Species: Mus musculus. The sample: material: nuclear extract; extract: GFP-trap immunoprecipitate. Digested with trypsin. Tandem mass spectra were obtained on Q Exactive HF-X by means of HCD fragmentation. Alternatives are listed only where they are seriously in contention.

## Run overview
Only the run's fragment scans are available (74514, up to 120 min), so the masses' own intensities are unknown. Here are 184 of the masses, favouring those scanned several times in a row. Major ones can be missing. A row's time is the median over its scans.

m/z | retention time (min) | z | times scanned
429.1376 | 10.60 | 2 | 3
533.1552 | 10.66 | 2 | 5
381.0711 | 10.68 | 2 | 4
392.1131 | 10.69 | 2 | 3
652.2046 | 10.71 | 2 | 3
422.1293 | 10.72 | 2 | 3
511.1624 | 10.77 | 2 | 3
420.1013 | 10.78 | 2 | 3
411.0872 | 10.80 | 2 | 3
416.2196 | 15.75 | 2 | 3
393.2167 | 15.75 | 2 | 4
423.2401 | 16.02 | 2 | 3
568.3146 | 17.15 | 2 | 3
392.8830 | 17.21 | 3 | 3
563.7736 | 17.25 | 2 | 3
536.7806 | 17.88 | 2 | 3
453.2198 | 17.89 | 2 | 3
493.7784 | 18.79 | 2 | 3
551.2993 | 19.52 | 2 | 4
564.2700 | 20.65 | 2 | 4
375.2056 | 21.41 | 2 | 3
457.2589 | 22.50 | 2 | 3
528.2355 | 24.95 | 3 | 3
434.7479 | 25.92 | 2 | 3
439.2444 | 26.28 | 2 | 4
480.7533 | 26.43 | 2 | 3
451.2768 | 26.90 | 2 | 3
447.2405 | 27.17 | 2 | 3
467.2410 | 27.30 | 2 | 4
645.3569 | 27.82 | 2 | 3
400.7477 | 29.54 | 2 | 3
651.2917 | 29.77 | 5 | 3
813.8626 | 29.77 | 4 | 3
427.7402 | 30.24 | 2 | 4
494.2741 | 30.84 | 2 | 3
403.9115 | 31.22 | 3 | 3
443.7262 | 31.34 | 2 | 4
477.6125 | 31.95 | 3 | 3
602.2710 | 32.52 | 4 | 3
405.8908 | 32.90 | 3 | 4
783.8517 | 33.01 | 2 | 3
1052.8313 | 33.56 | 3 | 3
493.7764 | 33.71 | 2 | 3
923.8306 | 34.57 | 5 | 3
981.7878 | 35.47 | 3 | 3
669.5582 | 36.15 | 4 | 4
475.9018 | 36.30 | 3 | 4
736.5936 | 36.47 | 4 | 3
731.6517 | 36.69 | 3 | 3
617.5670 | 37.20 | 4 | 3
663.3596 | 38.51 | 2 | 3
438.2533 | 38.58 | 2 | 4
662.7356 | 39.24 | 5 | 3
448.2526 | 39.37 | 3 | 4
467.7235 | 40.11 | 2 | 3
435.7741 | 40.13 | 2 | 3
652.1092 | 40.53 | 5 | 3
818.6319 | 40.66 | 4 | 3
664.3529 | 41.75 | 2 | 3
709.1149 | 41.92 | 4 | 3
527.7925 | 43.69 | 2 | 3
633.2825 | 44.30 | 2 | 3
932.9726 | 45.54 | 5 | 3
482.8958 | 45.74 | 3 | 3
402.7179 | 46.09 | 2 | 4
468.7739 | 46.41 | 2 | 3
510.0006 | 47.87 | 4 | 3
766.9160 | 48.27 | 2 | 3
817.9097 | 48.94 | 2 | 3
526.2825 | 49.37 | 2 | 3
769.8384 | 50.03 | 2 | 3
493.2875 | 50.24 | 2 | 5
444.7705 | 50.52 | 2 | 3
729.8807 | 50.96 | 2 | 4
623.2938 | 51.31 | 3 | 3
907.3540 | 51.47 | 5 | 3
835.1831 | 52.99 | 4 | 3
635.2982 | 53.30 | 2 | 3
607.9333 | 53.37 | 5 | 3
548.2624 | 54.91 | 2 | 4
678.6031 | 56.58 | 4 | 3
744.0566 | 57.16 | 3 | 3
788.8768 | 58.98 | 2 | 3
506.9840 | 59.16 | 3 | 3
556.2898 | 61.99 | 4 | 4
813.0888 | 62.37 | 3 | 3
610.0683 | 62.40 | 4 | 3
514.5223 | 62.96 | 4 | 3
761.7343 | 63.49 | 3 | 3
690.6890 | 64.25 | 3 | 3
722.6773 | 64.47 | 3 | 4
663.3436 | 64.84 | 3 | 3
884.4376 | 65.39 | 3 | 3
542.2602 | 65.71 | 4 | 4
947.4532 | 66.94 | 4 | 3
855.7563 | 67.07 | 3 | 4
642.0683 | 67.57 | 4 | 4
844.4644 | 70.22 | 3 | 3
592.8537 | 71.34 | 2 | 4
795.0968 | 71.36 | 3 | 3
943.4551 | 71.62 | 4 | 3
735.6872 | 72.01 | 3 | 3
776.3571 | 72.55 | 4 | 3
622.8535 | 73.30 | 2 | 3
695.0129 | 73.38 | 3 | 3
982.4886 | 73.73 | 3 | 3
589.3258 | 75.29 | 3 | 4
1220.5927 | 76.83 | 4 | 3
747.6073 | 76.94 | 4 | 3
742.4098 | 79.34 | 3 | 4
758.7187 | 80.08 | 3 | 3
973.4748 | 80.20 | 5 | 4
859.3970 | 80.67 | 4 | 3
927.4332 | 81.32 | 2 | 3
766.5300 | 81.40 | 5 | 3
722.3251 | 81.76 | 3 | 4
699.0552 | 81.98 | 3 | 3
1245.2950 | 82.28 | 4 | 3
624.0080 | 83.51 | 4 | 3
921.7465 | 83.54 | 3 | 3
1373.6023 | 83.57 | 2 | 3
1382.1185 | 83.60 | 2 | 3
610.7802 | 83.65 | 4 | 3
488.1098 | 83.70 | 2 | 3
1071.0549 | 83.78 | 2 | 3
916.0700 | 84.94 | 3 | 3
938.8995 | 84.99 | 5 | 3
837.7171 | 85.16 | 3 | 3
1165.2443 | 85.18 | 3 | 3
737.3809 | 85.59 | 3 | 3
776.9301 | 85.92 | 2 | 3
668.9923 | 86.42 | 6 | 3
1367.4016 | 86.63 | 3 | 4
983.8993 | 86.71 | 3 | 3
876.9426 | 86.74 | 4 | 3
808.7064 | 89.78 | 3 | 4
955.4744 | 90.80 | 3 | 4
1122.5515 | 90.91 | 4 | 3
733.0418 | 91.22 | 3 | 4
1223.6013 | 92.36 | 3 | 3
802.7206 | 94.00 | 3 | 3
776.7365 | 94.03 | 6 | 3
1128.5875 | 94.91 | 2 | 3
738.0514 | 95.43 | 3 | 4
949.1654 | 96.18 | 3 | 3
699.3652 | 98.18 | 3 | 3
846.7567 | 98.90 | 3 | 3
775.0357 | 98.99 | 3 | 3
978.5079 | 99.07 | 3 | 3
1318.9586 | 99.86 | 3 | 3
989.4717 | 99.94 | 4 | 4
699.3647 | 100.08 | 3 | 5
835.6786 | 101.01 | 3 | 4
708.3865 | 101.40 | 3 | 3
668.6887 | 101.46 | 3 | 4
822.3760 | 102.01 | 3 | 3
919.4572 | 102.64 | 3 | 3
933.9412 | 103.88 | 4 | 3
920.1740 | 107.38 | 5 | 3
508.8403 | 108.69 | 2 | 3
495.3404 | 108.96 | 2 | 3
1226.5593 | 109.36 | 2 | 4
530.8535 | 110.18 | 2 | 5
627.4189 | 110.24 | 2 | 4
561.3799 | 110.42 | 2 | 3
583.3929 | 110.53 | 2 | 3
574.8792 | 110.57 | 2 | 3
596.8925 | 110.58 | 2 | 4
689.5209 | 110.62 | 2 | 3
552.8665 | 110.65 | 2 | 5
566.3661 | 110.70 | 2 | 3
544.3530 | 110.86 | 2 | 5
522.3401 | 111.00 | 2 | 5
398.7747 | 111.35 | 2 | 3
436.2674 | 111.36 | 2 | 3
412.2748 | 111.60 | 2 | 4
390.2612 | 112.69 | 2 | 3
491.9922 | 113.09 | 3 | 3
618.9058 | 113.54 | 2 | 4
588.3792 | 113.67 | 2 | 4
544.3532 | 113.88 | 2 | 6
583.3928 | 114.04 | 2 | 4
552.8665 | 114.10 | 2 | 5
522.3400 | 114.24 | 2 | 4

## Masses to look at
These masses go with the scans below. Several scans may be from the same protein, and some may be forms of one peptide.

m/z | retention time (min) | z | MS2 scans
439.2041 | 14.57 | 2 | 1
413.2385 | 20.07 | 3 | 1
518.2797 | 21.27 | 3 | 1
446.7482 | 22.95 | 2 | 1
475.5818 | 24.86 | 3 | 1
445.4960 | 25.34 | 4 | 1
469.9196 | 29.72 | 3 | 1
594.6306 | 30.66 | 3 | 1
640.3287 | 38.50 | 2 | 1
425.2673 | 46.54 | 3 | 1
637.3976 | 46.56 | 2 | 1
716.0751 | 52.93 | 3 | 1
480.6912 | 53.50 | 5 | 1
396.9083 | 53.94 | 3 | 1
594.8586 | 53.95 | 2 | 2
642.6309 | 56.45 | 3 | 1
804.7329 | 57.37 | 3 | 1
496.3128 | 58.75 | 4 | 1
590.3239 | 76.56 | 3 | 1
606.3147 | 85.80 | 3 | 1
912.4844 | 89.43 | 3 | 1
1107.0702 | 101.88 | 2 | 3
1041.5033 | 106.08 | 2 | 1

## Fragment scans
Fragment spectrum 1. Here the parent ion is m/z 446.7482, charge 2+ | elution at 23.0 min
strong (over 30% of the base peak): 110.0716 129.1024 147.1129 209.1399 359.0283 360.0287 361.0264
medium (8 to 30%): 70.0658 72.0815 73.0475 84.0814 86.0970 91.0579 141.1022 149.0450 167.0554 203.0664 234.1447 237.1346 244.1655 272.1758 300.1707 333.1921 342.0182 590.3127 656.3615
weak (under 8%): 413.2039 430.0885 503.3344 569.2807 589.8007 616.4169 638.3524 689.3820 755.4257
What it could be:
1. HVPDVTPK (0.95)
Marked peaks: 147.1129 y1 | 244.1655 y2 | 656.3615 y6 | 755.4257 y7 | 237.1346 b2 | 129.1024 y1-18 | 638.3524 y6-18 | 209.1399 a2 | 413.2039 int(PDVT) | 70.0658 imm P | 72.0815 imm V | 84.0814 imm K-17 | 110.0716 imm H

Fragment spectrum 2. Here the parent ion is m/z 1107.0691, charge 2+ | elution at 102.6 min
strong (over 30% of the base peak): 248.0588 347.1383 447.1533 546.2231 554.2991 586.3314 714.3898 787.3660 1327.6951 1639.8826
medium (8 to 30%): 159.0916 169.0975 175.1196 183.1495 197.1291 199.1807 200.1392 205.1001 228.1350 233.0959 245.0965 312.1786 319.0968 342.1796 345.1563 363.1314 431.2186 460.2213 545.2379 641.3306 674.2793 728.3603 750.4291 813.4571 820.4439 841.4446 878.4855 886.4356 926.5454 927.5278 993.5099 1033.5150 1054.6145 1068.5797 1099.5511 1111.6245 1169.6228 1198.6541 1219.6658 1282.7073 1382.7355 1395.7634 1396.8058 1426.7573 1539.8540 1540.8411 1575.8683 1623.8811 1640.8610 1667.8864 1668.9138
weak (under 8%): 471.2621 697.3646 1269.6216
What it could be:
1. TMNLNPM[Oxidation]ILTNILSSPYFK (0.99)
Marked peaks: 554.2991 y4 | 641.3306 y5 | 728.3603 y6 | 841.4446 y7 | 1068.5797 y9 | 1169.6228 y10 | 1282.7073 y11 | 1639.8826 y14 | 820.4439 y14^2 | 233.0959 b2 | 347.1383 b3 | 460.2213 b4 | 205.1001 a2 | 342.1796 int(NLN) | 471.2621 int(PM[Oxidation]IL)

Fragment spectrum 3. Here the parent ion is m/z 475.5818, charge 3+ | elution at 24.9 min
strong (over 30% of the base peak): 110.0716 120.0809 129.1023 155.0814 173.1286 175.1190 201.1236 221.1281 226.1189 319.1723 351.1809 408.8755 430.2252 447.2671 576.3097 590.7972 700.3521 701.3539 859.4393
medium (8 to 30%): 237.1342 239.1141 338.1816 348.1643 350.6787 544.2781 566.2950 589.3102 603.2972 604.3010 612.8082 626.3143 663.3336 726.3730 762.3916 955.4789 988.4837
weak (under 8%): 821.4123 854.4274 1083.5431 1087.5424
What it could be:
1. VTHVEPWEKGSR (0.99)
Marked peaks: 175.1190 y1 | 319.1723 y3 | 447.2671 y4 | 576.3097 y5 | 762.3916 y6 | 859.4393 y7 | 430.2252 y7^2 | 988.4837 y8 | 1087.5424 y9 | 544.2781 y9^2 | 612.8082 y10^2 | 408.8755 y10^3 | 201.1236 b2 | 338.1816 b3 | 566.2950 b5 | 604.3010 y10-17^2 | 173.1286 a2 | 237.1342 int(HV) | 239.1141 int(TH) | 110.0716 imm H

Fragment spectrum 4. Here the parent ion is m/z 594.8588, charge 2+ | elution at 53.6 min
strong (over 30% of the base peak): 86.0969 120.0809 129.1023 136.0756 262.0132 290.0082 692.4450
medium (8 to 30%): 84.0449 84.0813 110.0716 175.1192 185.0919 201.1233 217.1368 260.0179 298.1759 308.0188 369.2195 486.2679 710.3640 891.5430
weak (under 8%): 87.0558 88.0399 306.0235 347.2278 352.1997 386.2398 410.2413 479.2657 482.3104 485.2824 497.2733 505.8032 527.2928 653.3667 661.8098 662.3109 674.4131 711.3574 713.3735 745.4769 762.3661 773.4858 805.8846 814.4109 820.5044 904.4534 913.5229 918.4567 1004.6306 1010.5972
What it could be:
1. SPLAQPILPPR (0.99)
Marked peaks: 175.1192 y1 | 482.3104 y4 | 692.4450 y6 | 891.5430 y8 | 1004.6306 y9 | 185.0919 b2 | 298.1759 b3 | 369.2195 b4 | 497.2733 b5 | 820.5044 b8 | 352.1997 y3-17 | 479.2657 b5-18 | 410.2413 int(PLAQ) | 84.0449 imm Q-17 | 86.0969 imm L/I

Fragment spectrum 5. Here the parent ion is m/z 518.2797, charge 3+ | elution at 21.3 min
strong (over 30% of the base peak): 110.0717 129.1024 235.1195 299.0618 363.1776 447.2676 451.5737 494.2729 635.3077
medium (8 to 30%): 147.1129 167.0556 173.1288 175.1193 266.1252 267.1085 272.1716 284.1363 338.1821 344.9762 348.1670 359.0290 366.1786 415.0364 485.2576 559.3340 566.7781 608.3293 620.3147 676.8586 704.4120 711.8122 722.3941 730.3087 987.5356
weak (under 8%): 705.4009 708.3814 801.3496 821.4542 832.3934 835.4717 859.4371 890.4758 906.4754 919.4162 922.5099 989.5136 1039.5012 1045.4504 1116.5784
Relative to scan 3, this peptide measures about 128.09 Da heavier. The peaks in common include that scan's b3. Shifted by that mass, divided by the ion's charge: that scan's y3 to 447.2676 (y4 here), y5 to 704.4120 (y6 here), y6 to 890.4758 (y7 here), y7 to 987.5356 (y8 here), y7^2 to 494.2729 (y8^2 here).
What it could be:
1. VTHVEPWEKGSRK (0.99)
Marked peaks: 147.1129 y1 | 447.2676 y4 | 704.4120 y6 | 890.4758 y7 | 987.5356 y8 | 494.2729 y8^2 | 1116.5784 y9 | 608.3293 y10^2 | 676.8586 y11^2 | 451.5737 y11^3 | 485.2576 y12^3 | 338.1821 b3 | 129.1024 y1-18 | 173.1288 a2 | 348.1670 int(HVE-18) | 366.1786 int(HVE) | 110.0717 imm H

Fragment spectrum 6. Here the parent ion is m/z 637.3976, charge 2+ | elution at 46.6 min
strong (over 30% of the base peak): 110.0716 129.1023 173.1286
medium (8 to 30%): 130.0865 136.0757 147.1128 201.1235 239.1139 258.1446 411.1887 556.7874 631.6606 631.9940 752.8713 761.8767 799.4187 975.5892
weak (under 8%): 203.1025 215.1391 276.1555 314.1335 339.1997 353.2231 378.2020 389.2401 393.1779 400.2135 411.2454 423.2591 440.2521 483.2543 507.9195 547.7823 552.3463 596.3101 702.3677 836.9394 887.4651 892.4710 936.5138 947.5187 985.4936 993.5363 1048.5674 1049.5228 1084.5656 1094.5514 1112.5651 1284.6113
What it could be:
1. GLKPIQTIYLK (0.90)
Marked peaks: 147.1128 y1 | 423.2591 y3 | 975.5892 y8 | 552.3463 y9^2 | 129.1023 y1-18 | 130.0865 y1-17 | 136.0757 imm Y
Looks chimeric with: HTQIRPTMFPPTDLEK, 3+, precursor 637.66. Ions: 239.1139 b2 | 276.1555 y2 | 389.2401 y3 | 702.3677 y6 | 799.4187 y7 | 1112.5651 b9

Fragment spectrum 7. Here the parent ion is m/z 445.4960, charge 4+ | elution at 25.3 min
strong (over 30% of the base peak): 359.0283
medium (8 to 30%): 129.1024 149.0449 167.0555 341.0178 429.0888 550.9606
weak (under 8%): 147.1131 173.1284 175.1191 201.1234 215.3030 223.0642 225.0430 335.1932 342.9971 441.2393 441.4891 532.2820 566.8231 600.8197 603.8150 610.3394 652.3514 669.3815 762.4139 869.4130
What it could be:
1. KGSGPDRDAILPGSRPR (0.60)
2. other (0.40)
Marked peaks: 175.1191 y1 | 669.3815 y6 | 335.1932 y6^2 | 550.9606 y16^3 | 652.3514 y6-17 | 441.2393 p-17^4 | 441.4891 p-17^4+i

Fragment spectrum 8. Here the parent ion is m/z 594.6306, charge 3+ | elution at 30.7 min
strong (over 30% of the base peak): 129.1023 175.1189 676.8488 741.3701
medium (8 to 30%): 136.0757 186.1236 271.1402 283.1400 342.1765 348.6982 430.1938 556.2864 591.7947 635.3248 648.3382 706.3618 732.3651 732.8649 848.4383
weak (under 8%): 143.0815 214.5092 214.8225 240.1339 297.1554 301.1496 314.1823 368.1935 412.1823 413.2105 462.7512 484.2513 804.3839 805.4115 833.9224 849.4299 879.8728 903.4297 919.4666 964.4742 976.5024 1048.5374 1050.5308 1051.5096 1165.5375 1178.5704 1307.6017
What it could be:
1. DGKEGIEEIDRHVER (0.99)
Marked peaks: 175.1189 y1 | 348.6982 y5^2 | 462.7512 y7^2 | 591.7947 y9^2 | 648.3382 y10^2 | 676.8488 y11^2 | 741.3701 y12^2 | 805.4115 y13^2 | 833.9224 y14^2 | 556.2864 y14^3 | 301.1496 b3 | 430.1938 b4 | 804.3839 b14^2 | 732.3651 y12-18^2 | 283.1400 b3-18 | 412.1823 b4-18 | 186.1236 int(GK) | 732.8649 y12-18^2+i
Looks chimeric with: AAAGAAAAAGGFQR, 2+, precursor 595.31. Ions: 143.0815 b2 | 271.1402 b4 | 342.1765 b5 | 413.2105 b6 | 484.2513 b7 | 635.3248 y6 | 706.3618 y7 | 848.4383 y9 | 919.4666 y10

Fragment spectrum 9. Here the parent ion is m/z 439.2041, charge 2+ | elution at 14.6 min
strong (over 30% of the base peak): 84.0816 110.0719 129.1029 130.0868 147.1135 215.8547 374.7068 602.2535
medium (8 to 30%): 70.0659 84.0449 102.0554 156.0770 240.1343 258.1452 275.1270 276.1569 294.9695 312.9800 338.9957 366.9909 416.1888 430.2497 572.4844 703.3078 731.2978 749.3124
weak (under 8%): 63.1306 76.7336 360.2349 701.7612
What it could be:
1. SRGDGEEK (0.90)
Marked peaks: 147.1135 y1 | 276.1569 y2 | 416.1888 b4 | 602.2535 b6 | 731.2978 b7 | 129.1029 y1-18 | 130.0868 y1-17 | 258.1452 y2-18 | 703.3078 a7 | 84.0449 imm E-18 | 84.0816 imm K-17 | 102.0554 imm E

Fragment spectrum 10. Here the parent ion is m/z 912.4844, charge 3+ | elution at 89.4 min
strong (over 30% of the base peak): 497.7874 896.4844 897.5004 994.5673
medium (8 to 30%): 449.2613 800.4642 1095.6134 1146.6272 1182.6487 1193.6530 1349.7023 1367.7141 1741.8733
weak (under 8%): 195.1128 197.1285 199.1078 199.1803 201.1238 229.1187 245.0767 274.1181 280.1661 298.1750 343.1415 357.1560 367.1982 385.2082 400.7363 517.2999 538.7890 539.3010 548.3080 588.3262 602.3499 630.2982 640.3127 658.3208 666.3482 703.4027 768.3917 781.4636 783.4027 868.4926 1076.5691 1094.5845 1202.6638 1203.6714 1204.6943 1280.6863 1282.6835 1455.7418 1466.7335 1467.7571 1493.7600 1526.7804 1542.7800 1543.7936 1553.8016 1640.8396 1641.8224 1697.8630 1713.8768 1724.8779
What it could be:
1. DSPVRDLLPTVSSWSTPPPSSLAGLR (0.90)
Marked peaks: 703.4027 y7 | 800.4642 y8 | 400.7363 y8^2 | 449.2613 y9^2 | 994.5673 y10 | 497.7874 y10^2 | 1095.6134 y11 | 548.3080 y11^2 | 1182.6487 y12 | 1455.7418 y14 | 1542.7800 y15 | 783.4027 b7 | 896.4844 b8 | 1094.5845 b10 | 1193.6530 b11 | 1280.6863 b12 | 1367.7141 b13 | 1553.8016 b14 | 1640.8396 b15 | 1741.8733 b16 | 539.3010 y11-18^2 | 1076.5691 b10-18 | 538.7890 b10-18^2 | 588.3262 b11-18^2 | 1349.7023 b13-18 | 768.3917 b14-18^2 | 868.4926 a8 | 1713.8768 a16 | 195.1128 int(PP) | 197.1285 int(PV) | 199.1078 int(PT) | 201.1238 int(TV) | 229.1187 int(DL) | 274.1181 int(SW) | 280.1661 int(PTV-18) | 298.1750 int(PTV) | 385.2082 int(PTVS) | 658.3208 int(PTVSSW) | 1543.7936 y15+i

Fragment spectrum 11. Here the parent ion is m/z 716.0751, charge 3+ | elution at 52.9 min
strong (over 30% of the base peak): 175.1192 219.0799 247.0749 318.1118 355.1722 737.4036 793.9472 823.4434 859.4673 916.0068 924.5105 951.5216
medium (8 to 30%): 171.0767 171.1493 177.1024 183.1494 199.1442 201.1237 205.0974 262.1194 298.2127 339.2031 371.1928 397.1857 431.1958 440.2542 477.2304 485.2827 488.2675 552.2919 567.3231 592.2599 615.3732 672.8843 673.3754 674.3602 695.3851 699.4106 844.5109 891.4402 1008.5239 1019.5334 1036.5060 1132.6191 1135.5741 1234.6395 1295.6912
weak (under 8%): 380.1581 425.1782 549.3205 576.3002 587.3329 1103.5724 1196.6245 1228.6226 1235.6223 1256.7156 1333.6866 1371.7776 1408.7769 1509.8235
What it could be:
1. GLKPIQTIYLKDSLVSNEK (0.90)
Marked peaks: 477.2304 y4 | 576.3002 y5 | 891.4402 y8 | 1019.5334 y9 | 1132.6191 y10 | 1295.6912 y11 | 1408.7769 y12 | 1509.8235 y13 | 924.5105 y16^2 | 916.0068 y16-17^2
Looks chimeric with: GFGYGQGAGALVHAQ, 2+, precursor 716.85. Ions: 205.0974 b2 | 262.1194 b3 | 355.1722 y3 | 567.3231 y5 | 695.3851 y7 | 823.4434 y9 | 1008.5239 y11

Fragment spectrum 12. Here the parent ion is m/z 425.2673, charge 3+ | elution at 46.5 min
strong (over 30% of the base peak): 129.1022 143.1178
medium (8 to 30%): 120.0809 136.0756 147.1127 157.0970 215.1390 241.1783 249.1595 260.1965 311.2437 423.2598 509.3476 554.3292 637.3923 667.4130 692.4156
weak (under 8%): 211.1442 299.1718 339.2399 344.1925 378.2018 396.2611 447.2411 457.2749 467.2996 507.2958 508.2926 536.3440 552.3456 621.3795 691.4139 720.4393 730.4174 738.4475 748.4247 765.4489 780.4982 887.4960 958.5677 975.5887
Same neutral mass as scan 6, in a different charge state and at about the same time. Recurring here: scan 6's y1, y3, y8 and y9^2.
What it could be:
1. GLKPIQTIYLK (0.99)
Marked peaks: 147.1127 y1 | 260.1965 y2 | 423.2598 y3 | 536.3440 y4 | 765.4489 y6 | 975.5887 y8 | 552.3456 y9^2 | 396.2611 b4 | 509.3476 b5 | 738.4475 b7 | 129.1022 y1-18 | 748.4247 y6-17 | 958.5677 y8-17 | 720.4393 b7-18 | 143.1178 a2 | 637.3923 p^2 | 339.2399 int(LKP) | 378.2018 int(TIY) | 467.2996 int(KPIQ) | 136.0756 imm Y

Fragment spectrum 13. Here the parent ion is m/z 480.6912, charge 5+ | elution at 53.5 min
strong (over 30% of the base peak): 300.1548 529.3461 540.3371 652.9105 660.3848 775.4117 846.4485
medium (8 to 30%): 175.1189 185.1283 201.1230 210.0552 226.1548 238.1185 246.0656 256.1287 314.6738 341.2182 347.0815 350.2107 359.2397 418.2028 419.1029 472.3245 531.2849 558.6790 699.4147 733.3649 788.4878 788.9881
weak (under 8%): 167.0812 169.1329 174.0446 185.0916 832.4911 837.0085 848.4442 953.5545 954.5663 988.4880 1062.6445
What it could be:
1. SSSRLPVPSAIPKPATRVPLIGR (0.90)
Marked peaks: 175.1189 y1 | 540.3371 y10^2 | 652.9105 y12^2 | 788.4878 y15^2 | 837.0085 y16^2 | 418.2028 b4 | 531.2849 b5 | 314.6738 b6^2 | 1062.6445 y10-17 | 238.1185 int(PSA-18) | 256.1287 int(PSA) | 788.9881 y15^2+i
Looks chimeric with: LADMGIAIR, 2+, precursor 480.27. Ions: 185.1283 b2 | 300.1548 b3 | 359.2397 y3 | 472.3245 y4 | 529.3461 y5 | 660.3848 y6 | 775.4117 y7 | 846.4485 y8

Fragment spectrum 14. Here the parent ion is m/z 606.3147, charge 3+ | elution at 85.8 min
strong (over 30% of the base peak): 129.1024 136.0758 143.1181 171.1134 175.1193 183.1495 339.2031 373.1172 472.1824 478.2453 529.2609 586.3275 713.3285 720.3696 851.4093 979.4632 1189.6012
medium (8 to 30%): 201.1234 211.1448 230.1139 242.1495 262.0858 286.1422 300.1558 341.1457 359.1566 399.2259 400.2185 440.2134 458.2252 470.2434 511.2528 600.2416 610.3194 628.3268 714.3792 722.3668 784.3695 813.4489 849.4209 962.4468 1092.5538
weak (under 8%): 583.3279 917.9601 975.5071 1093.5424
What it could be:
1. AVETGAVPLQMLETAMR (0.99)
Marked peaks: 175.1193 y1 | 478.2453 y4 | 720.3696 y6 | 851.4093 y7 | 979.4632 y8 | 1092.5538 y9 | 1189.6012 y10 | 171.1134 b2 | 300.1558 b3 | 458.2252 b5 | 529.2609 b6 | 628.3268 b7 | 962.4468 y8-17 | 440.2134 b5-18 | 511.2528 b6-18 | 610.3194 b7-18 | 143.1181 a2 | 183.1495 int(PL-28) | 211.1448 int(PL) | 230.1139 int(TGA) | 242.1495 int(LQ) | 339.2031 int(PLQ) | 359.1566 int(ETGA) | 470.2434 int(PLQM) | 583.3279 int(PLQML)

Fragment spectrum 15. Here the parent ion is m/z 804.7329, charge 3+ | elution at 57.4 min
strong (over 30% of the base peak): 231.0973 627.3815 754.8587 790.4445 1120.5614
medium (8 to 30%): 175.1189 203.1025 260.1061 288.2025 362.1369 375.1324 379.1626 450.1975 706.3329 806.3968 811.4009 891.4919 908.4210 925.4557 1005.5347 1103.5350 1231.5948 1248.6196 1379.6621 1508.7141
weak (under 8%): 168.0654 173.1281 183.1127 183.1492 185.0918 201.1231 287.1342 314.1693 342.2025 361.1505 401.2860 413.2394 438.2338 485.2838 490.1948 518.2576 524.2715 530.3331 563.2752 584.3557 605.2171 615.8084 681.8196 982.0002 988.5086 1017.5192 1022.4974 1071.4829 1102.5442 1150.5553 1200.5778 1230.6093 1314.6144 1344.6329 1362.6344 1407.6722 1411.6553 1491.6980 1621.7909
What it could be:
1. YSQAIEVLPPDKYGQNESFAR (0.99)
Marked peaks: 175.1189 y1 | 908.4210 y8 | 1071.4829 y9 | 1314.6144 y11 | 1411.6553 y12 | 706.3329 y12^2 | 1508.7141 y13 | 754.8587 y13^2 | 1621.7909 y14 | 811.4009 y14^2 | 925.4557 y16^2 | 982.0002 y17^2 | 1017.5192 y18^2 | 379.1626 b3 | 450.1975 b4 | 1491.6980 y13-17 | 361.1505 b3-18 | 362.1369 b3-17 | 287.1342 int(SQA) | 314.1693 int(AIE) | 342.2025 int(IEV) | 413.2394 int(AIEV) | 438.2338 int(PPDK)
Looks chimeric with: TEMQDNTYPEILR, 2+, precursor 805.38. Ions: 231.0973 b2 | 288.2025 y2 | 401.2860 y3 | 490.1948 b4 | 530.3331 y4 | 627.3815 y5 | 790.4445 y6 | 891.4919 y7 | 1005.5347 y8 | 1120.5614 y9 | 1248.6196 y10 | 1379.6621 y11

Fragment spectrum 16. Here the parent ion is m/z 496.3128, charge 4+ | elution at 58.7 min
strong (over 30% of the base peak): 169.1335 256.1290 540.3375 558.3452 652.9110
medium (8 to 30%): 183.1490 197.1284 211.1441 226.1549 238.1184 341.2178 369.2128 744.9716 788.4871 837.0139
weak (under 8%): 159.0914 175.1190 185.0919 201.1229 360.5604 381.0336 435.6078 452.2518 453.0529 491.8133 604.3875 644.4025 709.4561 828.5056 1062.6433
Compared with scan 13, the neutral mass is about 417.20 Da lighter. Shared peaks include that scan's y1, y10^2, y12^2, y15^2 and y16^2.
What it could be:
1. LPVPSAIPKPATRVPLIGR (0.99)
Marked peaks: 175.1190 y1 | 491.8133 y9^2 | 540.3375 y10^2 | 360.5604 y10^3 | 604.3875 y11^2 | 652.9110 y12^2 | 435.6078 y12^3 | 709.4561 y13^2 | 744.9716 y14^2 | 788.4871 y15^2 | 837.0139 y16^2 | 558.3452 y16^3 | 211.1441 b2 | 1062.6433 y10-17 | 644.4025 y12-17^2 | 828.5056 y16-17^2 | 183.1490 a2 | 169.1335 int(PV-28) | 185.0919 int(PS) | 197.1284 int(PV) | 226.1549 int(PK) | 238.1184 int(PSA-18) | 256.1290 int(PSA) | 369.2128 int(PSAI) | 452.2518 int(PVPSA)

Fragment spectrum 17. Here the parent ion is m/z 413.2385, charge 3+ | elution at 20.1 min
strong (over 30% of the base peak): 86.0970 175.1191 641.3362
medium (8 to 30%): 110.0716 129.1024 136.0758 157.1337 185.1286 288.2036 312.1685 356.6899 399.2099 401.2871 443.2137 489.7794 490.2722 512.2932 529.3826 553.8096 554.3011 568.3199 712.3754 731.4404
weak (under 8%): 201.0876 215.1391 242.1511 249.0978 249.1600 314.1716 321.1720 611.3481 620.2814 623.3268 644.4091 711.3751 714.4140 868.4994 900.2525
What it could be:
1. LQQHSDKIIR (0.99)
Marked peaks: 175.1191 y1 | 288.2036 y2 | 401.2871 y3 | 529.3826 y4 | 644.4091 y5 | 731.4404 y6 | 868.4994 y7 | 242.1511 b2 | 714.4140 y6-17 | 489.7794 y8-18^2 | 490.2722 y8-17^2 | 553.8096 y9-18^2 | 554.3011 y9-17^2 | 86.0970 imm L/I | 110.0716 imm H

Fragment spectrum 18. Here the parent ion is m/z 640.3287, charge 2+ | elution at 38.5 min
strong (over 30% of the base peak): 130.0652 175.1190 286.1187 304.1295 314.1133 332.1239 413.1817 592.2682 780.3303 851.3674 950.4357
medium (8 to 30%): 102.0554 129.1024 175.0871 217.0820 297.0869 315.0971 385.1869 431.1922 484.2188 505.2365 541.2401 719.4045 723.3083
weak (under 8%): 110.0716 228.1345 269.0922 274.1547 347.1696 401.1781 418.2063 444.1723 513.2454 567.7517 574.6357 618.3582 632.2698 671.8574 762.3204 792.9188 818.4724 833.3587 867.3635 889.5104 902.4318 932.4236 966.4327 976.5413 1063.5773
What it could be:
1. TDSSAVTQLTTR (0.90)
Marked peaks: 175.1190 y1 | 618.3582 y5 | 719.4045 y6 | 818.4724 y7 | 889.5104 y8 | 976.5413 y9 | 1063.5773 y10 | 217.0820 b2 | 444.1723 b5-18

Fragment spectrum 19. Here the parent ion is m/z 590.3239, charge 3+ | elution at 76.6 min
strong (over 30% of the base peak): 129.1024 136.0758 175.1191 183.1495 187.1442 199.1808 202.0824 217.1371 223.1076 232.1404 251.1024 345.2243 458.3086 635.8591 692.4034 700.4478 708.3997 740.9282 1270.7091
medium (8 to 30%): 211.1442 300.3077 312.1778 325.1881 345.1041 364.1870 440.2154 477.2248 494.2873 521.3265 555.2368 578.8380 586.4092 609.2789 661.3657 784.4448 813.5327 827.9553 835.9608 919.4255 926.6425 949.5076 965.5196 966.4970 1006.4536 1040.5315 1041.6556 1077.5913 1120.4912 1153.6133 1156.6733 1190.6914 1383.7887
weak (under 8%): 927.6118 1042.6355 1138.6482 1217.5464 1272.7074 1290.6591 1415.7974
What it could be:
1. NSSPLNDDLLNKLIGR (0.99)
Marked peaks: 175.1191 y1 | 232.1404 y2 | 345.2243 y3 | 458.3086 y4 | 586.4092 y5 | 700.4478 y6 | 813.5327 y7 | 521.3265 y9^2 | 1156.6733 y10 | 578.8380 y10^2 | 1270.7091 y11 | 635.8591 y11^2 | 1383.7887 y12 | 692.4034 y12^2 | 740.9282 y13^2 | 494.2873 y13^3 | 784.4448 y14^2 | 827.9553 y15^2 | 202.0824 b2 | 1138.6482 y10-18 | 183.1495 int(PL-28) | 211.1442 int(PL) | 325.1881 int(PLN) | 345.1041 int(NDD) | 440.2154 int(PLND)

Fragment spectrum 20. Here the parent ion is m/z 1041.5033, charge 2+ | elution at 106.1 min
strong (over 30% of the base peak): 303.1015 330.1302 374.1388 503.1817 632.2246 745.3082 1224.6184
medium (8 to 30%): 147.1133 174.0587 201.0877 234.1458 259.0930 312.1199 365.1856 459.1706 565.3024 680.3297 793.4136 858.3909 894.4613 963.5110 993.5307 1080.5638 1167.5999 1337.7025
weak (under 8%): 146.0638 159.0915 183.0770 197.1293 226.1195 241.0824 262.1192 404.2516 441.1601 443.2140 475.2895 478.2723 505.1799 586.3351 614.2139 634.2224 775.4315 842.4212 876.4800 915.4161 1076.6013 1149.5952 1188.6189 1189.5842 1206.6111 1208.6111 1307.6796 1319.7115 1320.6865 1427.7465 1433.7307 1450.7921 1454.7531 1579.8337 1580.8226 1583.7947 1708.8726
What it could be:
1. [Acetyl]-MEAEELIGSSVTIDSIMSK (0.99)
Marked peaks: 147.1133 y1 | 234.1458 y2 | 365.1856 y3 | 478.2723 y4 | 565.3024 y5 | 680.3297 y6 | 793.4136 y7 | 894.4613 y8 | 993.5307 y9 | 1080.5638 y10 | 1167.5999 y11 | 1224.6184 y12 | 1337.7025 y13 | 1450.7921 y14 | 1579.8337 y15 | 1708.8726 y16 | 174.0587 b1 | 303.1015 b2 | 374.1388 b3 | 503.1817 b4 | 632.2246 b5 | 745.3082 b6 | 858.3909 b7 | 915.4161 b8 | 1149.5952 y11-18 | 1206.6111 y12-18 | 614.2139 b5-18 | 146.0638 a1 | 183.0770 int(EA-18) | 201.0877 int(EA) | 241.0824 int(EE-18) | 259.0930 int(EE) | 312.1199 int(EAE-18) | 330.1302 int(EAE) | 443.2140 int(AEEL) | 459.1706 int(EAEE)

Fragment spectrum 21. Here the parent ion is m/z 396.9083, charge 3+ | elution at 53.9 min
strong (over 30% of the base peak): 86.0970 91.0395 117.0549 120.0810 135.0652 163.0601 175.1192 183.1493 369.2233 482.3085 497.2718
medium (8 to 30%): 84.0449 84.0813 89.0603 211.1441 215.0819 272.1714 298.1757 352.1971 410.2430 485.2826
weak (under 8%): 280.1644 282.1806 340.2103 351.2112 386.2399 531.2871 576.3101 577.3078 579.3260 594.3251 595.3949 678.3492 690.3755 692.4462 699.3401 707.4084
Same neutral mass as scan 4, at another charge and at about the same time. Recurring here: that scan's b3, b5, y1, y4 and y6.
What it could be:
1. SPLAQPILPPR (0.99)
Marked peaks: 175.1192 y1 | 272.1714 y2 | 369.2233 y3 | 482.3085 y4 | 595.3949 y5 | 692.4462 y6 | 298.1757 b3 | 497.2718 b5 | 594.3251 b6 | 707.4084 b7 | 351.2112 y3-18 | 352.1971 y3-17 | 280.1644 b3-18 | 576.3101 b6-18 | 690.3755 b7-17 | 183.1493 int(PL-28) | 211.1441 int(PL) | 282.1806 int(PLA) | 410.2430 int(PLAQ) | 84.0449 imm Q-17 | 86.0970 imm L/I

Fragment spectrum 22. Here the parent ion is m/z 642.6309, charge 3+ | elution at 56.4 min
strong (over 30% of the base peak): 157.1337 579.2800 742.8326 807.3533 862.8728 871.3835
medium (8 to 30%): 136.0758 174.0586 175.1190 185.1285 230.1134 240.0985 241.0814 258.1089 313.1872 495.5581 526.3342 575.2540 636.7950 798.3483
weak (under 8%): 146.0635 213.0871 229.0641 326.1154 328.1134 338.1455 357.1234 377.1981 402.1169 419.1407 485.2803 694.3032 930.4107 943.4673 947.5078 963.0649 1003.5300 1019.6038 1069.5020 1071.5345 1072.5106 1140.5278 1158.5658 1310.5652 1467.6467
What it could be:
1. AIQEPDDARDYFQMAR (0.99)
Marked peaks: 175.1190 y1 | 377.1981 y3 | 930.4107 y7 | 579.2800 y9^2 | 636.7950 y10^2 | 694.3032 y11^2 | 742.8326 y12^2 | 807.3533 y13^2 | 871.3835 y14^2 | 185.1285 b2 | 313.1872 b3 | 1140.5278 y9-17 | 862.8728 y14-17^2 | 157.1337 a2 | 213.0871 int(PD) | 230.1134 int(QE-28) | 240.0985 int(QE-18) | 258.1089 int(QE) | 328.1134 int(PDD) | 136.0758 imm Y

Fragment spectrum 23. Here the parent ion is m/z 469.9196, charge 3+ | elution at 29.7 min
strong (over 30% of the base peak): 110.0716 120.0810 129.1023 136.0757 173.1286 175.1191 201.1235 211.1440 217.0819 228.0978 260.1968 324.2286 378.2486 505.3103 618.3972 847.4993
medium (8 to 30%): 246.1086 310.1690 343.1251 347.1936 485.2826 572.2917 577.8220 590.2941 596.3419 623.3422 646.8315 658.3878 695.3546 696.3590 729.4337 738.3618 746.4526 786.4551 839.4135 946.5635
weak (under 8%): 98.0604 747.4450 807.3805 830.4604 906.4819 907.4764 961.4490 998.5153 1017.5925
Compared with scan 18, this peptide measures about 128.09 Da heavier. Shared peaks include scan 18's b2. Shifted by that mass: that scan's y5 to 746.4526 (y6 here), y6 to 847.4993 (y7 here), y7 to 946.5635 (y8 here), y8 to 1017.5925 (y9 here).
What it could be:
1. TDSSAVTQLTTRK (0.99)
Marked peaks: 505.3103 y4 | 618.3972 y5 | 746.4526 y6 | 847.4993 y7 | 946.5635 y8 | 1017.5925 y9 | 596.3419 y11^2 | 217.0819 b2 | 129.1023 y1-18 | 729.4337 y6-17 | 830.4604 y7-17

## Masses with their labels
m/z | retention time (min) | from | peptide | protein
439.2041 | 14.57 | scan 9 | SRGDGEEK | Prpf38b
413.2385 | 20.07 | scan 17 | LQQHSDKIIR | Ttk
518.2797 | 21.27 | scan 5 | VTHVEPWEKGSRK | Prpf38b
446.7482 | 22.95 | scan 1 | HVPDVTPK | Ttk
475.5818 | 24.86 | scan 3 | VTHVEPWEKGSR | Prpf38b
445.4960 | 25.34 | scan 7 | KGSGPDRDAILPGSRPR (uncertain) | Ttk, if the peptide is right
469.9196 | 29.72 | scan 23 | TDSSAVTQLTTRK | a variant or close relative of Ttk
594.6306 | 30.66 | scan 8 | DGKEGIEEIDRHVER | Prpf38b
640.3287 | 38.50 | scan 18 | TDSSAVTQLTTR | Ttk
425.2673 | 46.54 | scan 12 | GLKPIQTIYLK | Ttk
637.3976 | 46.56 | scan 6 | GLKPIQTIYLK | Ttk
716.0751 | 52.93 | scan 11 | GLKPIQTIYLKDSLVSNEK | Ttk
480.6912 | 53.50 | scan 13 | SSSRLPVPSAIPKPATRVPLIGR | Psrc1
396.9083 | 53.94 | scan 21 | SPLAQPILPPR | Psrc1
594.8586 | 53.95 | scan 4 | SPLAQPILPPR | Psrc1
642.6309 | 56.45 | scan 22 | AIQEPDDARDYFQMAR | Ttk
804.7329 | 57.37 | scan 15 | YSQAIEVLPPDKYGQNESFAR | Ttk
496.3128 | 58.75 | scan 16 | LPVPSAIPKPATRVPLIGR | Psrc1
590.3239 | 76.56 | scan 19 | NSSPLNDDLLNKLIGR | Ttk
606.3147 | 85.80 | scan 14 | AVETGAVPLQMLETAMR | Ttk
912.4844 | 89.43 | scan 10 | DSPVRDLLPTVSSWSTPPPSSLAGLR | Psrc1
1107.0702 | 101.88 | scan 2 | TMNLNPM[Oxidation]ILTNILSSPYFK | Prpf38b
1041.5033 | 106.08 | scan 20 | [Acetyl]-MEAEELIGSSVTIDSIMSK | Ttk

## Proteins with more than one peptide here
- Scans 1, 6, 11, 12, 14, 15, 17, 18, 19, 20, 22 and 23: 11 peptides of Dual specificity protein kinase TTK (Ttk, P35761) or of its close relatives. Scan 7 may belong here too.
- Scans 2, 3, 5, 8 and 9: 5 peptides of Pre-mRNA-splicing factor 38B (Prpf38b, Q80SY5). These scans cover residues 56-74, 94-106, 244-258 and 395-402 of its 542 residues.
- Scans 4, 10, 13, 16 and 21: 4 peptides of Proline/serine-rich coiled-coil protein 1 (Psrc1, Q9D0P7). These scans cover residues 123-148, 189-199 and 240-262 of its 329 residues.